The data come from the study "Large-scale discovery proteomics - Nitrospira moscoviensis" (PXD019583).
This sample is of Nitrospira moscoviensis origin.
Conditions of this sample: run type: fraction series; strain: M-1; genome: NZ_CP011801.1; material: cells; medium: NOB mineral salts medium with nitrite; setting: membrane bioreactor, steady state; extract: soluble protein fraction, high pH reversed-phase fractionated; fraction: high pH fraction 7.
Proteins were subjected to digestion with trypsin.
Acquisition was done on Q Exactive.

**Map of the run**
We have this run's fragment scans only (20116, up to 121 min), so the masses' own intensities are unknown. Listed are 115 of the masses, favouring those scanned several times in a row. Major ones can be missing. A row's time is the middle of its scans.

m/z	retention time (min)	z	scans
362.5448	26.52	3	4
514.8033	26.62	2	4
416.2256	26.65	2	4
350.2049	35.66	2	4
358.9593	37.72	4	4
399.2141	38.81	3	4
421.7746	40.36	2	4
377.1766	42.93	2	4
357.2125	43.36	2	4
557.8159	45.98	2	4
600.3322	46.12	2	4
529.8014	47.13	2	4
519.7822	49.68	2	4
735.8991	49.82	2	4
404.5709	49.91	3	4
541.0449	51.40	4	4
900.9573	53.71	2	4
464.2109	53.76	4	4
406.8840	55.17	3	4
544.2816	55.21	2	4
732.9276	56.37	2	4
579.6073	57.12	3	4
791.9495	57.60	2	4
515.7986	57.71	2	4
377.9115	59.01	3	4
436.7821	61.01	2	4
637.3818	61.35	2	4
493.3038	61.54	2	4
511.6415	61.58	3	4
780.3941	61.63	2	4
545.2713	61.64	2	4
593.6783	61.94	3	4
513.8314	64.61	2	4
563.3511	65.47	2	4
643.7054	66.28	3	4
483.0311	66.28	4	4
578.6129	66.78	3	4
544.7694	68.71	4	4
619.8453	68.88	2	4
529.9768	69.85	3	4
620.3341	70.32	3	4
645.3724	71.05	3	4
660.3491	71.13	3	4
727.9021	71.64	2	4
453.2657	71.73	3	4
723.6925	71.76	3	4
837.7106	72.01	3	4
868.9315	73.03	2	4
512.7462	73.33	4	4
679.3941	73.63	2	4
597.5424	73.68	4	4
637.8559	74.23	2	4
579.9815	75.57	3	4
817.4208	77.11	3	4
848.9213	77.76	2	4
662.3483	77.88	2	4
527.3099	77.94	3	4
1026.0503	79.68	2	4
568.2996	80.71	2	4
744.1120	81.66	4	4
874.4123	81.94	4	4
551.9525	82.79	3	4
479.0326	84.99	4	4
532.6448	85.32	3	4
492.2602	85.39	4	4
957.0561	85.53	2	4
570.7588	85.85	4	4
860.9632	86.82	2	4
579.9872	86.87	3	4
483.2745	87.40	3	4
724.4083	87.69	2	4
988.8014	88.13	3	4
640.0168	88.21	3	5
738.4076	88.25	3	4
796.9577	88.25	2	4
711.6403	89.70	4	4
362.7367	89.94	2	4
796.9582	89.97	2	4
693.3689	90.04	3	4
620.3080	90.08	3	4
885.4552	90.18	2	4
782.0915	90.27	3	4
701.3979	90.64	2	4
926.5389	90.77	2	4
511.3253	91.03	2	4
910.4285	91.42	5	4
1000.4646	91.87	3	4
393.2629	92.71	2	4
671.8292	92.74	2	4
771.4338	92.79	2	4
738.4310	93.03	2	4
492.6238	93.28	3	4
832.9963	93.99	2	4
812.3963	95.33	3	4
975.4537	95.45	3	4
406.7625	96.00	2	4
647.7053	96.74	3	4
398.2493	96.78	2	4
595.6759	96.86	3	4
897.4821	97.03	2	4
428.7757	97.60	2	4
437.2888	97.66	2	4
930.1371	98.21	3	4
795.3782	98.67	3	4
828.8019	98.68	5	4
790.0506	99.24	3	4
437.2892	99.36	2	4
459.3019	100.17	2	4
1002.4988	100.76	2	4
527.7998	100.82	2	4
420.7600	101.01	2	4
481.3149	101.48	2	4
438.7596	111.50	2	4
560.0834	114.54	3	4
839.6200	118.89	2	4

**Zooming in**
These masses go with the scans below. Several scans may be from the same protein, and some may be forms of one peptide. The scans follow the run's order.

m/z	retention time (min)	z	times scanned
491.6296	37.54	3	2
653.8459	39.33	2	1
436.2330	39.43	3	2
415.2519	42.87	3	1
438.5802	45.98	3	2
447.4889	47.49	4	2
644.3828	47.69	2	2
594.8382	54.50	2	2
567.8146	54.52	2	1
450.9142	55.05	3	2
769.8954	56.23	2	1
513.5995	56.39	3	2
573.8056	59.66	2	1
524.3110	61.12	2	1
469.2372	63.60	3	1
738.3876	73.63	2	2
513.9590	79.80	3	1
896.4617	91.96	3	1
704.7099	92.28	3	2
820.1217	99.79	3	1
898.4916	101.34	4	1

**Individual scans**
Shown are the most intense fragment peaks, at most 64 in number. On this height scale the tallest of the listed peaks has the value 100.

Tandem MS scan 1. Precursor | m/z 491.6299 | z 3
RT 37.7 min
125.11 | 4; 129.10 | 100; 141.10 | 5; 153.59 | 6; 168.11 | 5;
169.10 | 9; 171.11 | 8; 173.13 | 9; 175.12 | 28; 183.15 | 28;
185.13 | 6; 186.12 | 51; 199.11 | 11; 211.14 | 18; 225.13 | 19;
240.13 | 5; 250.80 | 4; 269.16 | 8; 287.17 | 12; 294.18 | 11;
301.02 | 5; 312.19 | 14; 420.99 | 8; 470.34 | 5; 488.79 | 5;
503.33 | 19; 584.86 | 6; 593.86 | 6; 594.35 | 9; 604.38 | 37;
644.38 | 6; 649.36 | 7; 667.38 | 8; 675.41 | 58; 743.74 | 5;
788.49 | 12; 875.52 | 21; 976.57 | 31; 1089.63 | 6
Assignments:
675.41: y6
186.12: b2
604.38: y5
976.57: y9
175.12: y1
183.15: internal PL-CO
875.52: y8
503.33: y4
211.14: internal PL
312.19: internal TPL
287.17: b3
788.49: y7
294.18: y5-NH3++
199.11: internal TP
169.10: b2-NH3
269.16: b3-H2O
171.11: internal TP-CO
667.38: b7-H2O
593.86: y11++
644.38: y12++
185.13: internal IA
584.86: y11-H2O++
168.11: b2-H2O
488.79: y9++
Peptide call: GKTPLTSIATSLKR [near certain, 99%]
Source protein: HTH HARE-type domain-containing protein (NITMOv2_0042, A0A0K2G697)

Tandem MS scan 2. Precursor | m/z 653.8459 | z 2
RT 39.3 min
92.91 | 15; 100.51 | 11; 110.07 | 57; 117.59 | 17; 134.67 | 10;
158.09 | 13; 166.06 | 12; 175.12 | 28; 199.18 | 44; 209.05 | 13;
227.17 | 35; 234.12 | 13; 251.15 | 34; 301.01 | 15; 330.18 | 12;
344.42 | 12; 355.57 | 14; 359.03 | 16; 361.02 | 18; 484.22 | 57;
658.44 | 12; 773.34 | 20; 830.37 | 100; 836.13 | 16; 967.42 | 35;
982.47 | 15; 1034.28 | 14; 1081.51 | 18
Assignments:
830.37: y7
484.22: y8++
110.07: H immonium
199.18: a2
967.42: y8
227.17: b2
251.15: internal IH
175.12: y1
158.09: y1-NH3
Peptide call: LIIHGSNSFYR [very likely, 90%]
Source protein: DUF3386 family protein (NITMOv2_2388, A0A0K2GCX5)

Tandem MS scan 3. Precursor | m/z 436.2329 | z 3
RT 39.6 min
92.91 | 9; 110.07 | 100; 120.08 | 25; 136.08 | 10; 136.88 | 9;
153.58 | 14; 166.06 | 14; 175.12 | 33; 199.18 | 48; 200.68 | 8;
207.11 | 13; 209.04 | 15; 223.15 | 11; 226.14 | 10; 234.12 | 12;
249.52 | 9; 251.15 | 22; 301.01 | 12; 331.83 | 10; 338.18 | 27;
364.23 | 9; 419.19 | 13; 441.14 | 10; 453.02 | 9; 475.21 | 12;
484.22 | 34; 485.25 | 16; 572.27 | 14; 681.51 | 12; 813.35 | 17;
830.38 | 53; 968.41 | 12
The same neutral mass as scan 2, at another charge and at about the same time. Recurring here: that scan's y1, y7 and y8++.
Assignments:
110.07: H immonium
830.38: y7
199.18: a2
484.22: y8++
175.12: y1
338.18: y2
120.08: F immonium
251.15: internal IH
813.35: y7-NH3
485.25: y3
572.27: y4
475.21: y8-H2O++
223.15: internal IH-CO
136.08: Y immonium
Peptide call: LIIHGSNSFYR [near certain, 99%]
Source protein: DUF3386 family protein (NITMOv2_2388, A0A0K2GCX5)

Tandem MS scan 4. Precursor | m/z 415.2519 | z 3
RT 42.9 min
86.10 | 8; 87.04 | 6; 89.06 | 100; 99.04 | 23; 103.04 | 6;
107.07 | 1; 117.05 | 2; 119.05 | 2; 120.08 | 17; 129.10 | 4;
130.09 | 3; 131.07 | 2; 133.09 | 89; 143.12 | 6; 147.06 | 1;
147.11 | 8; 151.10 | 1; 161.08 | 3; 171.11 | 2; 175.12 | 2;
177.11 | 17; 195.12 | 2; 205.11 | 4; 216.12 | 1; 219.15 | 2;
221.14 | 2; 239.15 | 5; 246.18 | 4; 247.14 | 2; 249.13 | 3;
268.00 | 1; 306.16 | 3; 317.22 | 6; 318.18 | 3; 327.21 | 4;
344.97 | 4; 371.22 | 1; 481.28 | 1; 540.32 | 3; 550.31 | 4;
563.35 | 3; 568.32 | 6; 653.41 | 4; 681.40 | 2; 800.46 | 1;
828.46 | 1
Assignments:
120.08: F immonium
86.10: L/I immonium
147.11: y1
143.12: a2
568.32: b6
317.22: y3
246.18: y2
327.21: b3
550.31: b6-H2O
653.41: a7
129.10: y1-H2O
130.09: y1-NH3
563.35: y5
318.18: internal FVA
540.32: b11-H2O++
681.40: b7
171.11: b2
828.46: b8
481.28: b5
Peptide call: AVRPGSLFVAVK [near certain, 99%]
Source protein: UDP-N-acetylmuramoyl-L-alanyl-D-glutamate--2,6-diaminopimelate ligase (murE, A0A0K2G7X0)

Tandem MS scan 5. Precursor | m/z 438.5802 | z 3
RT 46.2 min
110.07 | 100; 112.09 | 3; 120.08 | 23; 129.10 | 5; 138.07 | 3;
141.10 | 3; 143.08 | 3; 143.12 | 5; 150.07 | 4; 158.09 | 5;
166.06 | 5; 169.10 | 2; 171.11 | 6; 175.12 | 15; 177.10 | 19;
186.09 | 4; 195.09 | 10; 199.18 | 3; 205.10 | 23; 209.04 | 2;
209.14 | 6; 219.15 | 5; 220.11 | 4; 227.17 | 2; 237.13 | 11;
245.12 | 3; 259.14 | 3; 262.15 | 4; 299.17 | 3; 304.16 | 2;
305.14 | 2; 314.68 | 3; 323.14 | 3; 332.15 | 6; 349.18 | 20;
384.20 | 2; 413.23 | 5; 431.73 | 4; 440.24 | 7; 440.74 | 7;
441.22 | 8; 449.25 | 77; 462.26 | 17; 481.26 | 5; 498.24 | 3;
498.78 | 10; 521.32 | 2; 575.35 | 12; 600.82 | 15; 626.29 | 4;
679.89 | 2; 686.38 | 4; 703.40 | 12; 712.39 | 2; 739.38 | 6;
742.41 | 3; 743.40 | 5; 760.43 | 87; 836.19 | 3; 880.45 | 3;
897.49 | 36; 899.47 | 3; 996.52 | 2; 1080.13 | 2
Assignments:
449.25: b8++
897.49: b8
120.08: b2-NH3++
175.12: y1
440.74: b8-NH3++
440.24: b8-H2O++
158.09: y1-NH3
880.45: b8-NH3
112.09: R-NH3 immonium
304.16: y2
Peptide call: RVGIVADWLER [long shot, 30%]; else other [likely, 70%]
Source protein: Exodeoxyribonuclease III (xthA, A0A0K2GJN9), if the peptide is right

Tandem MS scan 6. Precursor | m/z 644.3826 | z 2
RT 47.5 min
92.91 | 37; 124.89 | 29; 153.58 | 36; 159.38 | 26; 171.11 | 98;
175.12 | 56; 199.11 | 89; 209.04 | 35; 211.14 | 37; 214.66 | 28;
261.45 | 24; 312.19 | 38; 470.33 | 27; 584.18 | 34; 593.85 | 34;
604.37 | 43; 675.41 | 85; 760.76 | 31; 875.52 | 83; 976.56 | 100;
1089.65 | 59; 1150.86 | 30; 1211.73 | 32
Against scan 1, this peptide measures about 185.12 Da lighter. The peaks in common include that scan's y1, y5, y6, y8, y9 and y11++.
Assignments:
976.56: y9
171.11: a2
199.11: b2
675.41: y6
875.52: y8
1089.65: y10
175.12: y1
604.37: y5
312.19: b3
211.14: internal PL
593.85: y11++
Peptide call: TPLTSIATSLKR [near certain, 99%]
Source protein: HTH HARE-type domain-containing protein (NITMOv2_0042, A0A0K2G697)

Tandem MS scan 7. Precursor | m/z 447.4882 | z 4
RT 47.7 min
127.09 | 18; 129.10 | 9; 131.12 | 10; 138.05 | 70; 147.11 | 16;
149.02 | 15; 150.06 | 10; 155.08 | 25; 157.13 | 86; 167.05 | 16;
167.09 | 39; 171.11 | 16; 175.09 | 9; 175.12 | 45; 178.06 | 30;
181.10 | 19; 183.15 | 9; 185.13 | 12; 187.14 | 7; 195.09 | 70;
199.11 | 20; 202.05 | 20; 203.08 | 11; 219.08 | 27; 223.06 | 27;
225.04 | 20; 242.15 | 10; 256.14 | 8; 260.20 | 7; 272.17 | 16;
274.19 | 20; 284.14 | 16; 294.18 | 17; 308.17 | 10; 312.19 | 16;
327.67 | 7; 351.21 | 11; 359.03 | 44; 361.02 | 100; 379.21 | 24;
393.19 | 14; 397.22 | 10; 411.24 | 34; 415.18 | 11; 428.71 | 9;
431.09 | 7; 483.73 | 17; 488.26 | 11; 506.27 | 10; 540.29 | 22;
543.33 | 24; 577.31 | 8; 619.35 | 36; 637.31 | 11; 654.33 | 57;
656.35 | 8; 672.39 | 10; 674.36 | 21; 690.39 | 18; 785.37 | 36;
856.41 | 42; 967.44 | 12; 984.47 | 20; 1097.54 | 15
Assignments:
157.13: a2
654.33: y5
175.12: y1
856.41: y7
785.37: y6
411.24: y3
379.21: b4
540.29: y4
984.47: y8
274.19: y2
690.39: b7
294.18: internal PTI-H2O
483.73: y8-H2O++
312.19: internal PTI
1097.54: y9
393.19: y6++
967.44: y8-NH3
185.13: b2
637.31: y5-NH3
351.21: a4
242.15: b3
672.39: b7-H2O
308.17: internal IGH
428.71: y7++
577.31: b6
656.35: y11++
327.67: y5++
Peptide call: AIGHPTILQAMNEHVR [near certain, 99%]
Source protein: Uncharacterized protein (NITMOv2_1741, A0A0K2GB14)

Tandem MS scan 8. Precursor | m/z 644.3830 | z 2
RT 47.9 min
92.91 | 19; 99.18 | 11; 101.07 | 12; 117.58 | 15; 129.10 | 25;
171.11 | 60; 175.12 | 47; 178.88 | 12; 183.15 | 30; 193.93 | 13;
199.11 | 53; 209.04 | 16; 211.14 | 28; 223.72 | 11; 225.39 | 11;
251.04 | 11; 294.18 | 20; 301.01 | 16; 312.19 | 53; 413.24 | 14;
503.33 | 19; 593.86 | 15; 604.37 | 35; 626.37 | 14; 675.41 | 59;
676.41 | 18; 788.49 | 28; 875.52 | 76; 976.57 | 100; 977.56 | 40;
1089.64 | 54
The same precursor as scan 6 and at about the same time. Recurring here: scan 6's b3, y1, y5, y6, y8, y9, y10 and y11++.
Assignments:
976.57: y9
875.52: y8
171.11: a2
675.41: y6
1089.64: y10
312.19: b3
199.11: b2
175.12: y1
604.37: y5
183.15: internal PL-CO
788.49: y7
211.14: internal PL
294.18: b3-H2O
503.33: y4
593.86: y11++
413.24: b4
Peptide call: TPLTSIATSLKR [near certain, 99%]
Source protein: HTH HARE-type domain-containing protein (NITMOv2_0042, A0A0K2G697)

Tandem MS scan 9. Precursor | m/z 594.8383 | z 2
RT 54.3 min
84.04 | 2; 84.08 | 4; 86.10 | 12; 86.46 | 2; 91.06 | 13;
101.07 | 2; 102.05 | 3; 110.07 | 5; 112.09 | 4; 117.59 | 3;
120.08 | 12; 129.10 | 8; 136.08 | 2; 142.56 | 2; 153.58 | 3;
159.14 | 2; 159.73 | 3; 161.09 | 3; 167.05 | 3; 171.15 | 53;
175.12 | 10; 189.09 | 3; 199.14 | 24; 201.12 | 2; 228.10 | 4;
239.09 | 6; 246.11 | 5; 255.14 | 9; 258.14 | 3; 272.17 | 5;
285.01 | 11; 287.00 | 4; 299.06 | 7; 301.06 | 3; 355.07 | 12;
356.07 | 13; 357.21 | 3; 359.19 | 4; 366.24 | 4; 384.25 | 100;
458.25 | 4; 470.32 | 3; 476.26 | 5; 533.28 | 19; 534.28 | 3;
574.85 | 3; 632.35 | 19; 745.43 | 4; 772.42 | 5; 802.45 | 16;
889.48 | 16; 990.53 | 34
Assignments:
171.15: a2
990.53: y10
199.14: b2
533.28: y5
632.35: y6
889.48: y9
802.45: y8
120.08: F immonium
86.10: L/I immonium
175.12: y1
255.14: y2-NH3
246.11: internal TSG
272.17: y2
476.26: y4
112.09: R-NH3 immonium
228.10: internal TSG-H2O
745.43: y7
359.19: internal TSGL
161.09: internal TS-CO
357.21: internal SGLV
258.14: internal SGL
189.09: internal TS
201.12: internal VT
Peptide call: VVTSGLVGGFPR [near certain, 99%]
Source protein: Cell shape-determining protein MreC (NITMOv2_0869, A0A0K2G8W5)

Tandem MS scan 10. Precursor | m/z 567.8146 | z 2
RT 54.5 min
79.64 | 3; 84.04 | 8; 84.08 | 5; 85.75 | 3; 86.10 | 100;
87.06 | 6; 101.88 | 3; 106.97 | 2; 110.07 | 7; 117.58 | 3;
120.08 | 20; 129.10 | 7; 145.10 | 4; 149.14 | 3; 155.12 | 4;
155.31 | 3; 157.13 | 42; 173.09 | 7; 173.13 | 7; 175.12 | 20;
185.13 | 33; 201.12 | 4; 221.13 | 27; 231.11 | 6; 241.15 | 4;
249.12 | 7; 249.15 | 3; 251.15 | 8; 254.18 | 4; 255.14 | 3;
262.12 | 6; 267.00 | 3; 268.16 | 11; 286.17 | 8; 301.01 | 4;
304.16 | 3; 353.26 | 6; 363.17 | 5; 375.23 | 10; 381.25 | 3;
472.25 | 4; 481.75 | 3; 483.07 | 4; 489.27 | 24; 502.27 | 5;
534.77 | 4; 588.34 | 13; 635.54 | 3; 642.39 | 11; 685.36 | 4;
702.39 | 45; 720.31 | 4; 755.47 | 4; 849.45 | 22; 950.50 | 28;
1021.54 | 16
Assignments:
86.10: L/I immonium
702.39: y6
157.13: a2
185.13: b2
950.50: y8
221.13: internal TF-CO
489.27: y4
849.45: y7
120.08: F immonium
175.12: y1
1021.54: y9
588.34: y5
268.16: b3-H2O
375.23: y3
286.17: b3
249.12: internal TF
173.09: internal AT
173.13: internal SL-CO
87.06: N immonium
262.12: internal FN
231.11: internal TF-H2O
363.17: internal TFN
502.27: y9-H2O++
472.25: y4-NH3
201.12: internal SL
685.36: y6-NH3
145.10: internal AT-CO
Peptide call: IATFNVNSLR [near certain, 99%]
Source protein: Exodeoxyribonuclease III (xthA, A0A0K2GJN9)

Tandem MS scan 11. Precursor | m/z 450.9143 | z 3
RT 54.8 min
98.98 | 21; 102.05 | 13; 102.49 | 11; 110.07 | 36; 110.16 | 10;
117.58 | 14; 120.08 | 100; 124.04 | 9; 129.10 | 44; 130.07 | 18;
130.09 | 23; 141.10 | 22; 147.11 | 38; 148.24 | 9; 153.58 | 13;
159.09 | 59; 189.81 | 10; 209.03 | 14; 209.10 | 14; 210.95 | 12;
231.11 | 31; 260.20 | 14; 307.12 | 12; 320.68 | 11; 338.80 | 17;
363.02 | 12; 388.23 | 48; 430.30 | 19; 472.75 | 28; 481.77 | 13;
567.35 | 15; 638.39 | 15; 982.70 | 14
Assignments:
120.08: F immonium
159.09: W immonium
388.23: y7++
129.10: y1-H2O
147.11: y1
110.07: H immonium
472.75: y8-NH3++
130.09: y1-NH3
430.30: y4
638.39: y6
567.35: y5
209.10: internal HA
260.20: y2
102.05: a1
Peptide call: EFIWHAHLGLK [near certain, 99%]
Source protein: Uncharacterized protein (NITMOv2_1741, A0A0K2GB14)

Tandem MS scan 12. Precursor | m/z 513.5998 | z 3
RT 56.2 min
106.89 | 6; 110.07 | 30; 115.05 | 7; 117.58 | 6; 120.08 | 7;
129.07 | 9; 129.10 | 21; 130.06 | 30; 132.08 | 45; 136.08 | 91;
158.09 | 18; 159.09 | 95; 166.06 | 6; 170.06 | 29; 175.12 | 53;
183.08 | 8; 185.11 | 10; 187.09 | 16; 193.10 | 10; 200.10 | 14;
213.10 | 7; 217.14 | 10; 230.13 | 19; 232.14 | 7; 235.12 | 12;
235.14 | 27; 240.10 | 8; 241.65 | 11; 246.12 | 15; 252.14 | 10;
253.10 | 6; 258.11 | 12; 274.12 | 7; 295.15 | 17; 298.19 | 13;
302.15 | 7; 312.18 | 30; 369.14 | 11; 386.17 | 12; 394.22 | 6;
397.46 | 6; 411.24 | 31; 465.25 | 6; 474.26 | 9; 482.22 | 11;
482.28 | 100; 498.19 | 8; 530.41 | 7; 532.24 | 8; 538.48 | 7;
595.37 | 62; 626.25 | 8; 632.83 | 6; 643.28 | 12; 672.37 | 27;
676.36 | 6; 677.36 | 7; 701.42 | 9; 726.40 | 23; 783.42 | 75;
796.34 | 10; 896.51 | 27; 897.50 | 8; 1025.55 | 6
Assignments:
482.28: y4
159.09: W immonium
783.42: y7
595.37: y5
175.12: y1
411.24: y3
312.18: y2
110.07: H immonium
896.51: y8
726.40: y6
230.13: a2
158.09: y1-NH3
295.15: y2-NH3
200.10: internal AQ
298.19: y5++
643.28: b5
258.11: internal QE
241.65: y4++
626.25: b5-NH3
240.10: internal QE-H2O
498.19: b4-NH3
302.15: internal LGM
632.83: y11-NH3++
394.22: y3-NH3
465.25: y4-NH3
Peptide call: WAQEQLGMIAVHR [near certain, 99%]
Source protein: DUF3386 family protein (NITMOv2_2388, A0A0K2GCX5)

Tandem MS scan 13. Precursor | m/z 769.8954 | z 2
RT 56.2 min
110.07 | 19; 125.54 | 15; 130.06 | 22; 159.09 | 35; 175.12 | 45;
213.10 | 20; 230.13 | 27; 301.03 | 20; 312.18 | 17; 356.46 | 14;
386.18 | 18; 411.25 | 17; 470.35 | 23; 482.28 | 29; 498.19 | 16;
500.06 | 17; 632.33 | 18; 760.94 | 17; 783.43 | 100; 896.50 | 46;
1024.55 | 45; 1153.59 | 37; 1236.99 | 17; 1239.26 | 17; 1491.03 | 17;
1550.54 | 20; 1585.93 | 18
The same neutral mass as scan 12, at another charge and at about the same time. The peaks in common include scan 12's y1, y2, y3, y4, y7 and y8.
Assignments:
783.43: y7
896.50: y8
1024.55: y9
175.12: y1
1153.59: y10
159.09: W immonium
482.28: y4
230.13: a2
110.07: H immonium
632.33: y11-H2O++
386.18: b3
411.25: y3
312.18: y2
498.19: b4-NH3
Peptide call: WAQEQLGMIAVHR [near certain, 99%]
Source protein: DUF3386 family protein (NITMOv2_2388, A0A0K2GCX5)

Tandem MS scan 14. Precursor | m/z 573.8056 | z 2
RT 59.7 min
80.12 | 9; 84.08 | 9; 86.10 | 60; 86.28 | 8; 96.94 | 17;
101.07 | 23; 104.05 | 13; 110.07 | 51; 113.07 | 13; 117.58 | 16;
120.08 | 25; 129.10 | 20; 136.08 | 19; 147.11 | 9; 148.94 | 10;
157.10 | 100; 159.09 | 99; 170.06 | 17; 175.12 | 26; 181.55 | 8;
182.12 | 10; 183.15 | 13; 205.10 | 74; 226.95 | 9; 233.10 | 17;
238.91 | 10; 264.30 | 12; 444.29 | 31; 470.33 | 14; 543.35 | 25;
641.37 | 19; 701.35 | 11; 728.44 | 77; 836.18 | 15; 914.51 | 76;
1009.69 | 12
Assignments:
157.10: internal VG
159.09: W immonium
728.44: y7
914.51: y8
205.10: a2
86.10: L/I immonium
444.29: y4
175.12: y1
543.35: y5
101.07: Q immonium
129.10: internal VG-CO
233.10: b2
104.05: M immonium
Peptide call: TMWGQVGVIR [near certain, 99%]
Source protein: L-aspartate oxidase (nadB, A0A0K2GI08)

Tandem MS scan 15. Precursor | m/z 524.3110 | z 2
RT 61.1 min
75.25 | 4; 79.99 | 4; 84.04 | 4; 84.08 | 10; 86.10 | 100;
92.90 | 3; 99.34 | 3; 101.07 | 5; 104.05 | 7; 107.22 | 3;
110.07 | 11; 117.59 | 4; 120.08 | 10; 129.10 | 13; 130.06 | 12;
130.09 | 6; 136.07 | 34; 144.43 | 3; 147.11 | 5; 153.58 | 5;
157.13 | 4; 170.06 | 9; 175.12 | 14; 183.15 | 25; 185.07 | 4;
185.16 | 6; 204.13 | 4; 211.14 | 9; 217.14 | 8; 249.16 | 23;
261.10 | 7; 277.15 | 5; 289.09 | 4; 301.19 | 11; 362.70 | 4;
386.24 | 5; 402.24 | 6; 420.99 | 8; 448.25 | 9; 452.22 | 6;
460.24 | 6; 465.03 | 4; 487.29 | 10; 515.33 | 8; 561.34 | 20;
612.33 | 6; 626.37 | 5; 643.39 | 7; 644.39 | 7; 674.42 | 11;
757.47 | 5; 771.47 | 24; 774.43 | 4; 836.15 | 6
Assignments:
86.10: L/I immonium
136.07: Y immonium
183.15: internal IP-CO
771.47: y7
249.16: a2
561.34: y5
175.12: y1
674.42: y6
487.29: b4
211.14: internal IP
448.25: y4
277.15: b2
386.24: y7++
774.43: b7
Peptide call: YIPLLSSVR [near certain, 99%]
Source protein: Cell shape-determining protein MreC (NITMOv2_0869, A0A0K2G8W5)

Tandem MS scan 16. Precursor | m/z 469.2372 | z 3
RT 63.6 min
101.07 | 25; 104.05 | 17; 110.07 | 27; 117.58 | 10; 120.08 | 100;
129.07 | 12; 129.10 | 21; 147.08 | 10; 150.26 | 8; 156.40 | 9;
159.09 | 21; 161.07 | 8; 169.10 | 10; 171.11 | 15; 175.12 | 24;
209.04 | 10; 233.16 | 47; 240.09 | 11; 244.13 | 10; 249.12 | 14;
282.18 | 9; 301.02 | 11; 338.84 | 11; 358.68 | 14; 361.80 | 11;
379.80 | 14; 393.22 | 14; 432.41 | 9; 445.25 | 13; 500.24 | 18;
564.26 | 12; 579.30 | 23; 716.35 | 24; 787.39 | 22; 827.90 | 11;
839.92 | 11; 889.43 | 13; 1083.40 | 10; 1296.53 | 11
Assignments:
120.08: F immonium
233.16: a2
110.07: H immonium
101.07: Q immonium
175.12: y1
716.35: y5
579.30: y4
787.39: y6
159.09: W immonium
500.24: b4-H2O
358.68: y5++
393.22: y3
564.26: y9-H2O++
Peptide call: LFEQTAHWFAR [near certain, 99%]
Source protein: YkgJ family cysteine cluster protein (NITMOv2_4348, A0A0K2GIM8)

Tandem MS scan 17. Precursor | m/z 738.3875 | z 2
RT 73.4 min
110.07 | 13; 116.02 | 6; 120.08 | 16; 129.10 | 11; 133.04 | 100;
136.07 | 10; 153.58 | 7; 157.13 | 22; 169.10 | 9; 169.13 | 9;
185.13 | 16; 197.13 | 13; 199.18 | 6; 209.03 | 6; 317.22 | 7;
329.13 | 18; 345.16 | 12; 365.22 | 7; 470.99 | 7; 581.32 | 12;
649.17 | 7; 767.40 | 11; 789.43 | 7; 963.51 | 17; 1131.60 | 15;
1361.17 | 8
Assignments:
133.04: C(cam) immonium
157.13: a2
329.13: internal C[Carbamidomethyl]PA
963.51: y8
185.13: b2
1131.60: y10
345.16: b3
581.32: y5
129.10: y1-H2O
767.40: y6
136.07: Y immonium
365.22: internal PAPV
317.22: y3
Peptide call: ALC[Carbamidomethyl]PAPVWTYGLK [very likely, 90%]
Source protein: UDP-N-acetylmuramoyl-L-alanyl-D-glutamate--2,6-diaminopimelate ligase (murE, A0A0K2G7X0)

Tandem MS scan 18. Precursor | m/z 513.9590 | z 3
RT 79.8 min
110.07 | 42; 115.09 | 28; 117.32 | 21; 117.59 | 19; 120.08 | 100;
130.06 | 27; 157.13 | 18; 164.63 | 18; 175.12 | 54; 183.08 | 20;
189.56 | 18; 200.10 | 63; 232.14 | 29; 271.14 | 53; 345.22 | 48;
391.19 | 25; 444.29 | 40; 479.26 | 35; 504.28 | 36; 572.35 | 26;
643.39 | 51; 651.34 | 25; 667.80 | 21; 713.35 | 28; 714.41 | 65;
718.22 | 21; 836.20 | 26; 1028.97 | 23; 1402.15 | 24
Assignments:
714.41: y7
200.10: b2
175.12: y1
271.14: b3
643.39: y6
345.22: y3
444.29: y4
232.14: y2
713.35: b7
572.35: y5
183.08: b2-NH3
Peptide call: AQALPTMIAAQVIGR [near certain, 99%]
Source protein: Cell shape-determining protein MreC (NITMOv2_0869, A0A0K2G8W5)

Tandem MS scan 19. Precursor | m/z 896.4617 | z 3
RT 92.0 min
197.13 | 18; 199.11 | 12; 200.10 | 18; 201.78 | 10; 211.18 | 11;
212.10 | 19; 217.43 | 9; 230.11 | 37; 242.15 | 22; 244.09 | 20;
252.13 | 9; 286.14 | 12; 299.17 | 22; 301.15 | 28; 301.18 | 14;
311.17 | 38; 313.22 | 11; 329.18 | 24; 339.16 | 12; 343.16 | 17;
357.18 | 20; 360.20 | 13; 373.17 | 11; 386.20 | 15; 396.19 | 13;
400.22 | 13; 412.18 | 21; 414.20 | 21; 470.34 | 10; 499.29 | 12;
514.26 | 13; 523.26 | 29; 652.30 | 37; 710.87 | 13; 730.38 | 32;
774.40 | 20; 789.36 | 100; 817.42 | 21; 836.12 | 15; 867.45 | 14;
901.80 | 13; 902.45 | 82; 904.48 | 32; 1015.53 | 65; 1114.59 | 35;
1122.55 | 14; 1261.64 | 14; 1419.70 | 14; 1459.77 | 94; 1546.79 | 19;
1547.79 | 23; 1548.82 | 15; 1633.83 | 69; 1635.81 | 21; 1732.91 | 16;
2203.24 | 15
Assignments:
789.36: y6
1459.77: y12
902.45: y7
1633.83: y14
1015.53: y8
230.11: internal ASA
652.30: y5
1114.59: y9
730.38: y12++
523.26: y4
301.15: internal ASAA
329.18: a4
1547.79: y13 13C
242.15: b3
299.17: internal GLQ
414.20: b5
817.42: y14++
244.09: internal ADG
357.18: b4
212.10: internal ASA-H2O
1546.79: y13
200.10: internal QA
1732.91: y15
386.20: a5
360.20: y3
396.19: b5-H2O
400.22: internal LQAS
199.11: internal PT
339.16: b4-H2O
286.14: internal DGL
373.17: internal SSPT
Peptide call: GIADGLQASAAVSSPTFVLIHEYQGR [near certain, 99%]
Source protein: tRNA threonylcarbamoyladenosine biosynthesis protein TsaE (NITMOv2_4472, A0A0K2GIT3)

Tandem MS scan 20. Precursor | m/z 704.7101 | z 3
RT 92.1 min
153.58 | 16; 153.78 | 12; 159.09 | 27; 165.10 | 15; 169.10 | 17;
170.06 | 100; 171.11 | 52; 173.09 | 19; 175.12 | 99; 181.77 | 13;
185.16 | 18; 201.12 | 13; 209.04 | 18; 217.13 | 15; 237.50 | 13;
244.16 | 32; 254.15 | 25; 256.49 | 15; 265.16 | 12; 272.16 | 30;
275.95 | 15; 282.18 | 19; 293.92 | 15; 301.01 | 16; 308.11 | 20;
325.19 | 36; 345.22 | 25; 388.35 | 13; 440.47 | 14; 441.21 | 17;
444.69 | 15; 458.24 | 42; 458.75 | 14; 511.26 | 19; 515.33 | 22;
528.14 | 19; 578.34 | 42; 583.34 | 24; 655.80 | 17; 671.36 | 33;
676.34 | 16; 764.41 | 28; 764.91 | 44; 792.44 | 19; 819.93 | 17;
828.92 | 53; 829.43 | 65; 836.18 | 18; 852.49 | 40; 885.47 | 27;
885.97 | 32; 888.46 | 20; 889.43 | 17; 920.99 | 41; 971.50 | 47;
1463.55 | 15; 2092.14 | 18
Assignments:
175.12: y1
829.43: y14++ 13C
828.92: y14++
171.11: b2
971.50: y17++
764.91: y13++ 13C
458.24: y4
578.34: y10++
920.99: y16++
852.49: y8
325.19: b4-H2O
671.36: y12++
244.16: a3
885.97: y15++ 13C
272.16: b3
764.41: y13++
885.47: y15++
159.09: W immonium
254.15: b3-H2O
282.18: internal PAL
173.09: internal TA
169.10: internal PA
819.93: y14-H2O++
441.21: y4-NH3
201.12: internal VT
Peptide call: AVTAIEWADRFPALLPADR [near certain, 99%]
Source protein: tRNA threonylcarbamoyladenosine biosynthesis protein TsaE (NITMOv2_4472, A0A0K2GIT3)

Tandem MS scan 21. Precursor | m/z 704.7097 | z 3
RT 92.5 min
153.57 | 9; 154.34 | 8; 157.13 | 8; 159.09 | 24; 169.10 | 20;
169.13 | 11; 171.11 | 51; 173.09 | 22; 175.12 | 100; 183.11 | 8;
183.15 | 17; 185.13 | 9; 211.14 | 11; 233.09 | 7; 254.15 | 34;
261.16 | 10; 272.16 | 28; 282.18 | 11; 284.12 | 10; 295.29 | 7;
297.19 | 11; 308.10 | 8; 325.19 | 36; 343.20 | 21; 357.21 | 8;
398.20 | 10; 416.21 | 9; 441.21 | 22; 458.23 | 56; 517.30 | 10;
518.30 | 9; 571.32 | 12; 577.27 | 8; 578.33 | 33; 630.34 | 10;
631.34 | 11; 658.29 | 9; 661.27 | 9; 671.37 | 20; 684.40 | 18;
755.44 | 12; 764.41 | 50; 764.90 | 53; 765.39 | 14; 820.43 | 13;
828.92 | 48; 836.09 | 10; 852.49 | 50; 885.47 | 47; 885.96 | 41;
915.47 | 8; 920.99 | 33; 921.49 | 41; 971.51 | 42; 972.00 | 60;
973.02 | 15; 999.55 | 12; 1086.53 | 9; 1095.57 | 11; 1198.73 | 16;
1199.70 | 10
The same precursor as scan 20 and at about the same time. Recurring here: scan 20's y8, y10++, y12++, y13++, y14++, y15++, y16++ and y17++.
Assignments:
175.12: y1
972.00: y17++ 13C
458.23: y4
764.90: y13++ 13C
171.11: b2
764.41: y13++
852.49: y8
828.92: y14++
885.47: y15++
971.51: y17++
921.49: y16++ 13C
325.19: b4-H2O
254.15: b3-H2O
578.33: y10++
920.99: y16++
272.16: b3
159.09: W immonium
441.21: y4-NH3
173.09: internal TA
343.20: b4
671.37: y12++
169.10: internal PA
684.40: y6
183.15: internal LP-CO
820.43: y14-NH3++
755.44: y7
999.55: y9
571.32: y5
282.18: internal PAL
1095.57: b10-H2O
211.14: internal LP
284.12: internal PAD
185.13: internal AI
157.13: internal AI-CO
Peptide call: AVTAIEWADRFPALLPADR [near certain, 99%]
Source protein: tRNA threonylcarbamoyladenosine biosynthesis protein TsaE (NITMOv2_4472, A0A0K2GIT3)

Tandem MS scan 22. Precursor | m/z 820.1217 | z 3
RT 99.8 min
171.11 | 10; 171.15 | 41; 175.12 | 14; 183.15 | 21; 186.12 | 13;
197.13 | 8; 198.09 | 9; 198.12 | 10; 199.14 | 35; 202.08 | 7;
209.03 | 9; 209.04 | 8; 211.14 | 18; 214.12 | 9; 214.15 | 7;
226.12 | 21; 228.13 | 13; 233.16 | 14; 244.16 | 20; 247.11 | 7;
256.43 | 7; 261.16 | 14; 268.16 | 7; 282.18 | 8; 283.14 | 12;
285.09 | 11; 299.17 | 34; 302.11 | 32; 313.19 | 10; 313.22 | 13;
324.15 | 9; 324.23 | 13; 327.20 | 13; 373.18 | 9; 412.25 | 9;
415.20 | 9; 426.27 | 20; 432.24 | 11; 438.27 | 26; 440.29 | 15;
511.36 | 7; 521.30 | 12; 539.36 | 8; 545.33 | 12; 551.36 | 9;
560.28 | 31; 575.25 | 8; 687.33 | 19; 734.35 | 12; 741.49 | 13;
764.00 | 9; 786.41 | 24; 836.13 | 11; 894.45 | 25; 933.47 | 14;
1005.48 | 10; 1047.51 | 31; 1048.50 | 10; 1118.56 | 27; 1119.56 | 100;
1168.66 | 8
Assignments:
1119.56: y10
171.15: a2
199.14: b2
560.28: y10++
438.27: internal PIIN
894.45: y8
244.16: y2
426.27: b5
324.23: internal LPI
327.20: internal VIGG
228.13: internal IGG
283.14: internal PQG
545.33: y5
432.24: y4
313.19: y3-H2O
1005.48: y9-NH3
539.36: b6
511.36: a6
268.16: internal GLP
Peptide call: VVIGGLPIINTYVPQGYEITSPK [very likely, 90%]
Source protein: Exodeoxyribonuclease III (xthA, A0A0K2GJN9)

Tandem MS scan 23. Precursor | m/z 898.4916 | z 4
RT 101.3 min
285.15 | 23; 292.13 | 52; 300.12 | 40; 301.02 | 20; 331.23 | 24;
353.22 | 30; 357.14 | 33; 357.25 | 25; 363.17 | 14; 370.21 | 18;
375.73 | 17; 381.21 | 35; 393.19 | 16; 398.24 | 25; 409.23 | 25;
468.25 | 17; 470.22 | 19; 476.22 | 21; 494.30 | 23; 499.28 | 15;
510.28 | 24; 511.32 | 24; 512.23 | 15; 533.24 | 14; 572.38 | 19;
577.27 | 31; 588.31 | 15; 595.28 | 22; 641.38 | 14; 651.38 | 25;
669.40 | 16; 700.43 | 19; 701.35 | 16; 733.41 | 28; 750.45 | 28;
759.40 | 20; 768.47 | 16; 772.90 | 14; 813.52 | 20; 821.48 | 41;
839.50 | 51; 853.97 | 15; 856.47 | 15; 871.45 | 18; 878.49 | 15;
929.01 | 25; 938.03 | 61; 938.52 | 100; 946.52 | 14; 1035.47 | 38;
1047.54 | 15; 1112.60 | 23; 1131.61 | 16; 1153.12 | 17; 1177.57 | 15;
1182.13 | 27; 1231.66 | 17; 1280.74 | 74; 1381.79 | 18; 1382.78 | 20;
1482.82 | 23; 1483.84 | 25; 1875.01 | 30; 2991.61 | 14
Assignments:
1280.74: y12
938.03: y18++
292.13: internal YQ
839.50: b9
821.48: b9-H2O
381.21: b4-NH3
1875.01: y18
733.41: y14-NH3++
750.45: b8-H2O
651.38: b7-H2O
929.01: y18-H2O++
398.24: b4
331.23: y3
511.32: b5
494.30: b5-NH3
285.15: b3
1112.60: b11-H2O
595.28: internal PASHTT
813.52: y7
572.38: y5
700.43: y6
1381.79: y13
370.21: internal LQQ
468.25: internal PGALE
1153.12: y22++
768.47: b8
669.40: b7
393.19: internal PASH
853.97: y16++
363.17: internal AYQ
Peptide call: QVGLIGTVAYQVGSETIPASHTTPGALELQQLLAK [very likely, 90%]
Source protein: UDP-N-acetylmuramoyl-L-alanyl-D-glutamate--2,6-diaminopimelate ligase (murE, A0A0K2G7X0)
Likely co-fragmented peptide: VLQASPAVDEIILAVPQSEMDYC[Carbamidomethyl]LSHLVTPHR [z=4] - y3 409.23, b5 499.28, y4 510.28, y8 946.52

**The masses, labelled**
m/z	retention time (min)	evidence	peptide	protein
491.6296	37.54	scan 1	GKTPLTSIATSLKR	HTH HARE-type domain-containing protein (A0A0K2G697)
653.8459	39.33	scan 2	LIIHGSNSFYR	DUF3386 family protein (A0A0K2GCX5)
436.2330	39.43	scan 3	LIIHGSNSFYR	DUF3386 family protein (A0A0K2GCX5)
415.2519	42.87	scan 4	AVRPGSLFVAVK	murE
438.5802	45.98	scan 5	RVGIVADWLER (only a guess)	xthA, if the peptide is right
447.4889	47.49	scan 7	AIGHPTILQAMNEHVR	Uncharacterized protein (A0A0K2GB14)
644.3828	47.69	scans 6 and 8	TPLTSIATSLKR	HTH HARE-type domain-containing protein (A0A0K2G697)
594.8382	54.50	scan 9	VVTSGLVGGFPR	Cell shape-determining protein MreC (A0A0K2G8W5)
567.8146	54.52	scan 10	IATFNVNSLR	xthA
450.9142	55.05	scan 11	EFIWHAHLGLK	Uncharacterized protein (A0A0K2GB14)
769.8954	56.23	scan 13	WAQEQLGMIAVHR	DUF3386 family protein (A0A0K2GCX5)
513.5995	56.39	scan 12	WAQEQLGMIAVHR	DUF3386 family protein (A0A0K2GCX5)
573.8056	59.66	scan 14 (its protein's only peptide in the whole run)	TMWGQVGVIR	nadB (rests on one peptide)
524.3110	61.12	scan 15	YIPLLSSVR	Cell shape-determining protein MreC (A0A0K2G8W5)
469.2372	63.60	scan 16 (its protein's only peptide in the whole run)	LFEQTAHWFAR	YkgJ family cysteine cluster protein (A0A0K2GIM8) (rests on one peptide)
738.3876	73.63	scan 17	ALC[Carbamidomethyl]PAPVWTYGLK	murE
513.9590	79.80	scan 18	AQALPTMIAAQVIGR	Cell shape-determining protein MreC (A0A0K2G8W5)
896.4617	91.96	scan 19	GIADGLQASAAVSSPTFVLIHEYQGR	tRNA threonylcarbamoyladenosine biosynthesis protein TsaE (A0A0K2GIT3)
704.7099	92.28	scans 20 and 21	AVTAIEWADRFPALLPADR	tRNA threonylcarbamoyladenosine biosynthesis protein TsaE (A0A0K2GIT3)
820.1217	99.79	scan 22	VVIGGLPIINTYVPQGYEITSPK	xthA
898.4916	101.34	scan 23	QVGLIGTVAYQVGSETIPASHTTPGALELQQLLAK	murE

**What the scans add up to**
- Scans 1, 6 and 8: 2 peptides of HTH HARE-type domain-containing protein (NITMOv2_0042, A0A0K2G697). These scans cover residues 134-147 of its 170 residues.
- Scans 2, 3, 12 and 13: 2 peptides of DUF3386 family protein (NITMOv2_2388, A0A0K2GCX5). These scans cover residues 75-87 and 114-124 of its 224 residues.
- Scans 4, 17 and 23: 3 peptides of UDP-N-acetylmuramoyl-L-alanyl-D-glutamate--2,6-diaminopimelate ligase (murE, A0A0K2G7X0). These scans cover residues 36-47, 134-168 and 253-265 of its 500 residues.
- Scans 7 and 11: 2 peptides of Uncharacterized protein (NITMOv2_1741, A0A0K2GB14). These scans cover residues 81-96 and 139-149 of its 186 residues.
- Scans 9, 15 and 18: 3 peptides of Cell shape-determining protein MreC (NITMOv2_0869, A0A0K2G8W5). These scans cover residues 115-129, 209-217 and 222-233 of its 292 residues.
- Scans 10 and 22: 2 peptides of Exodeoxyribonuclease III (xthA, A0A0K2GJN9). These scans cover residues 3-12 and 94-116 of its 257 residues. Scan 5 may belong here too.
- Scans 19, 20 and 21: 2 peptides of tRNA threonylcarbamoyladenosine biosynthesis protein TsaE (NITMOv2_4472, A0A0K2GIT3). These scans cover residues 73-98 and 128-146 of its 196 residues.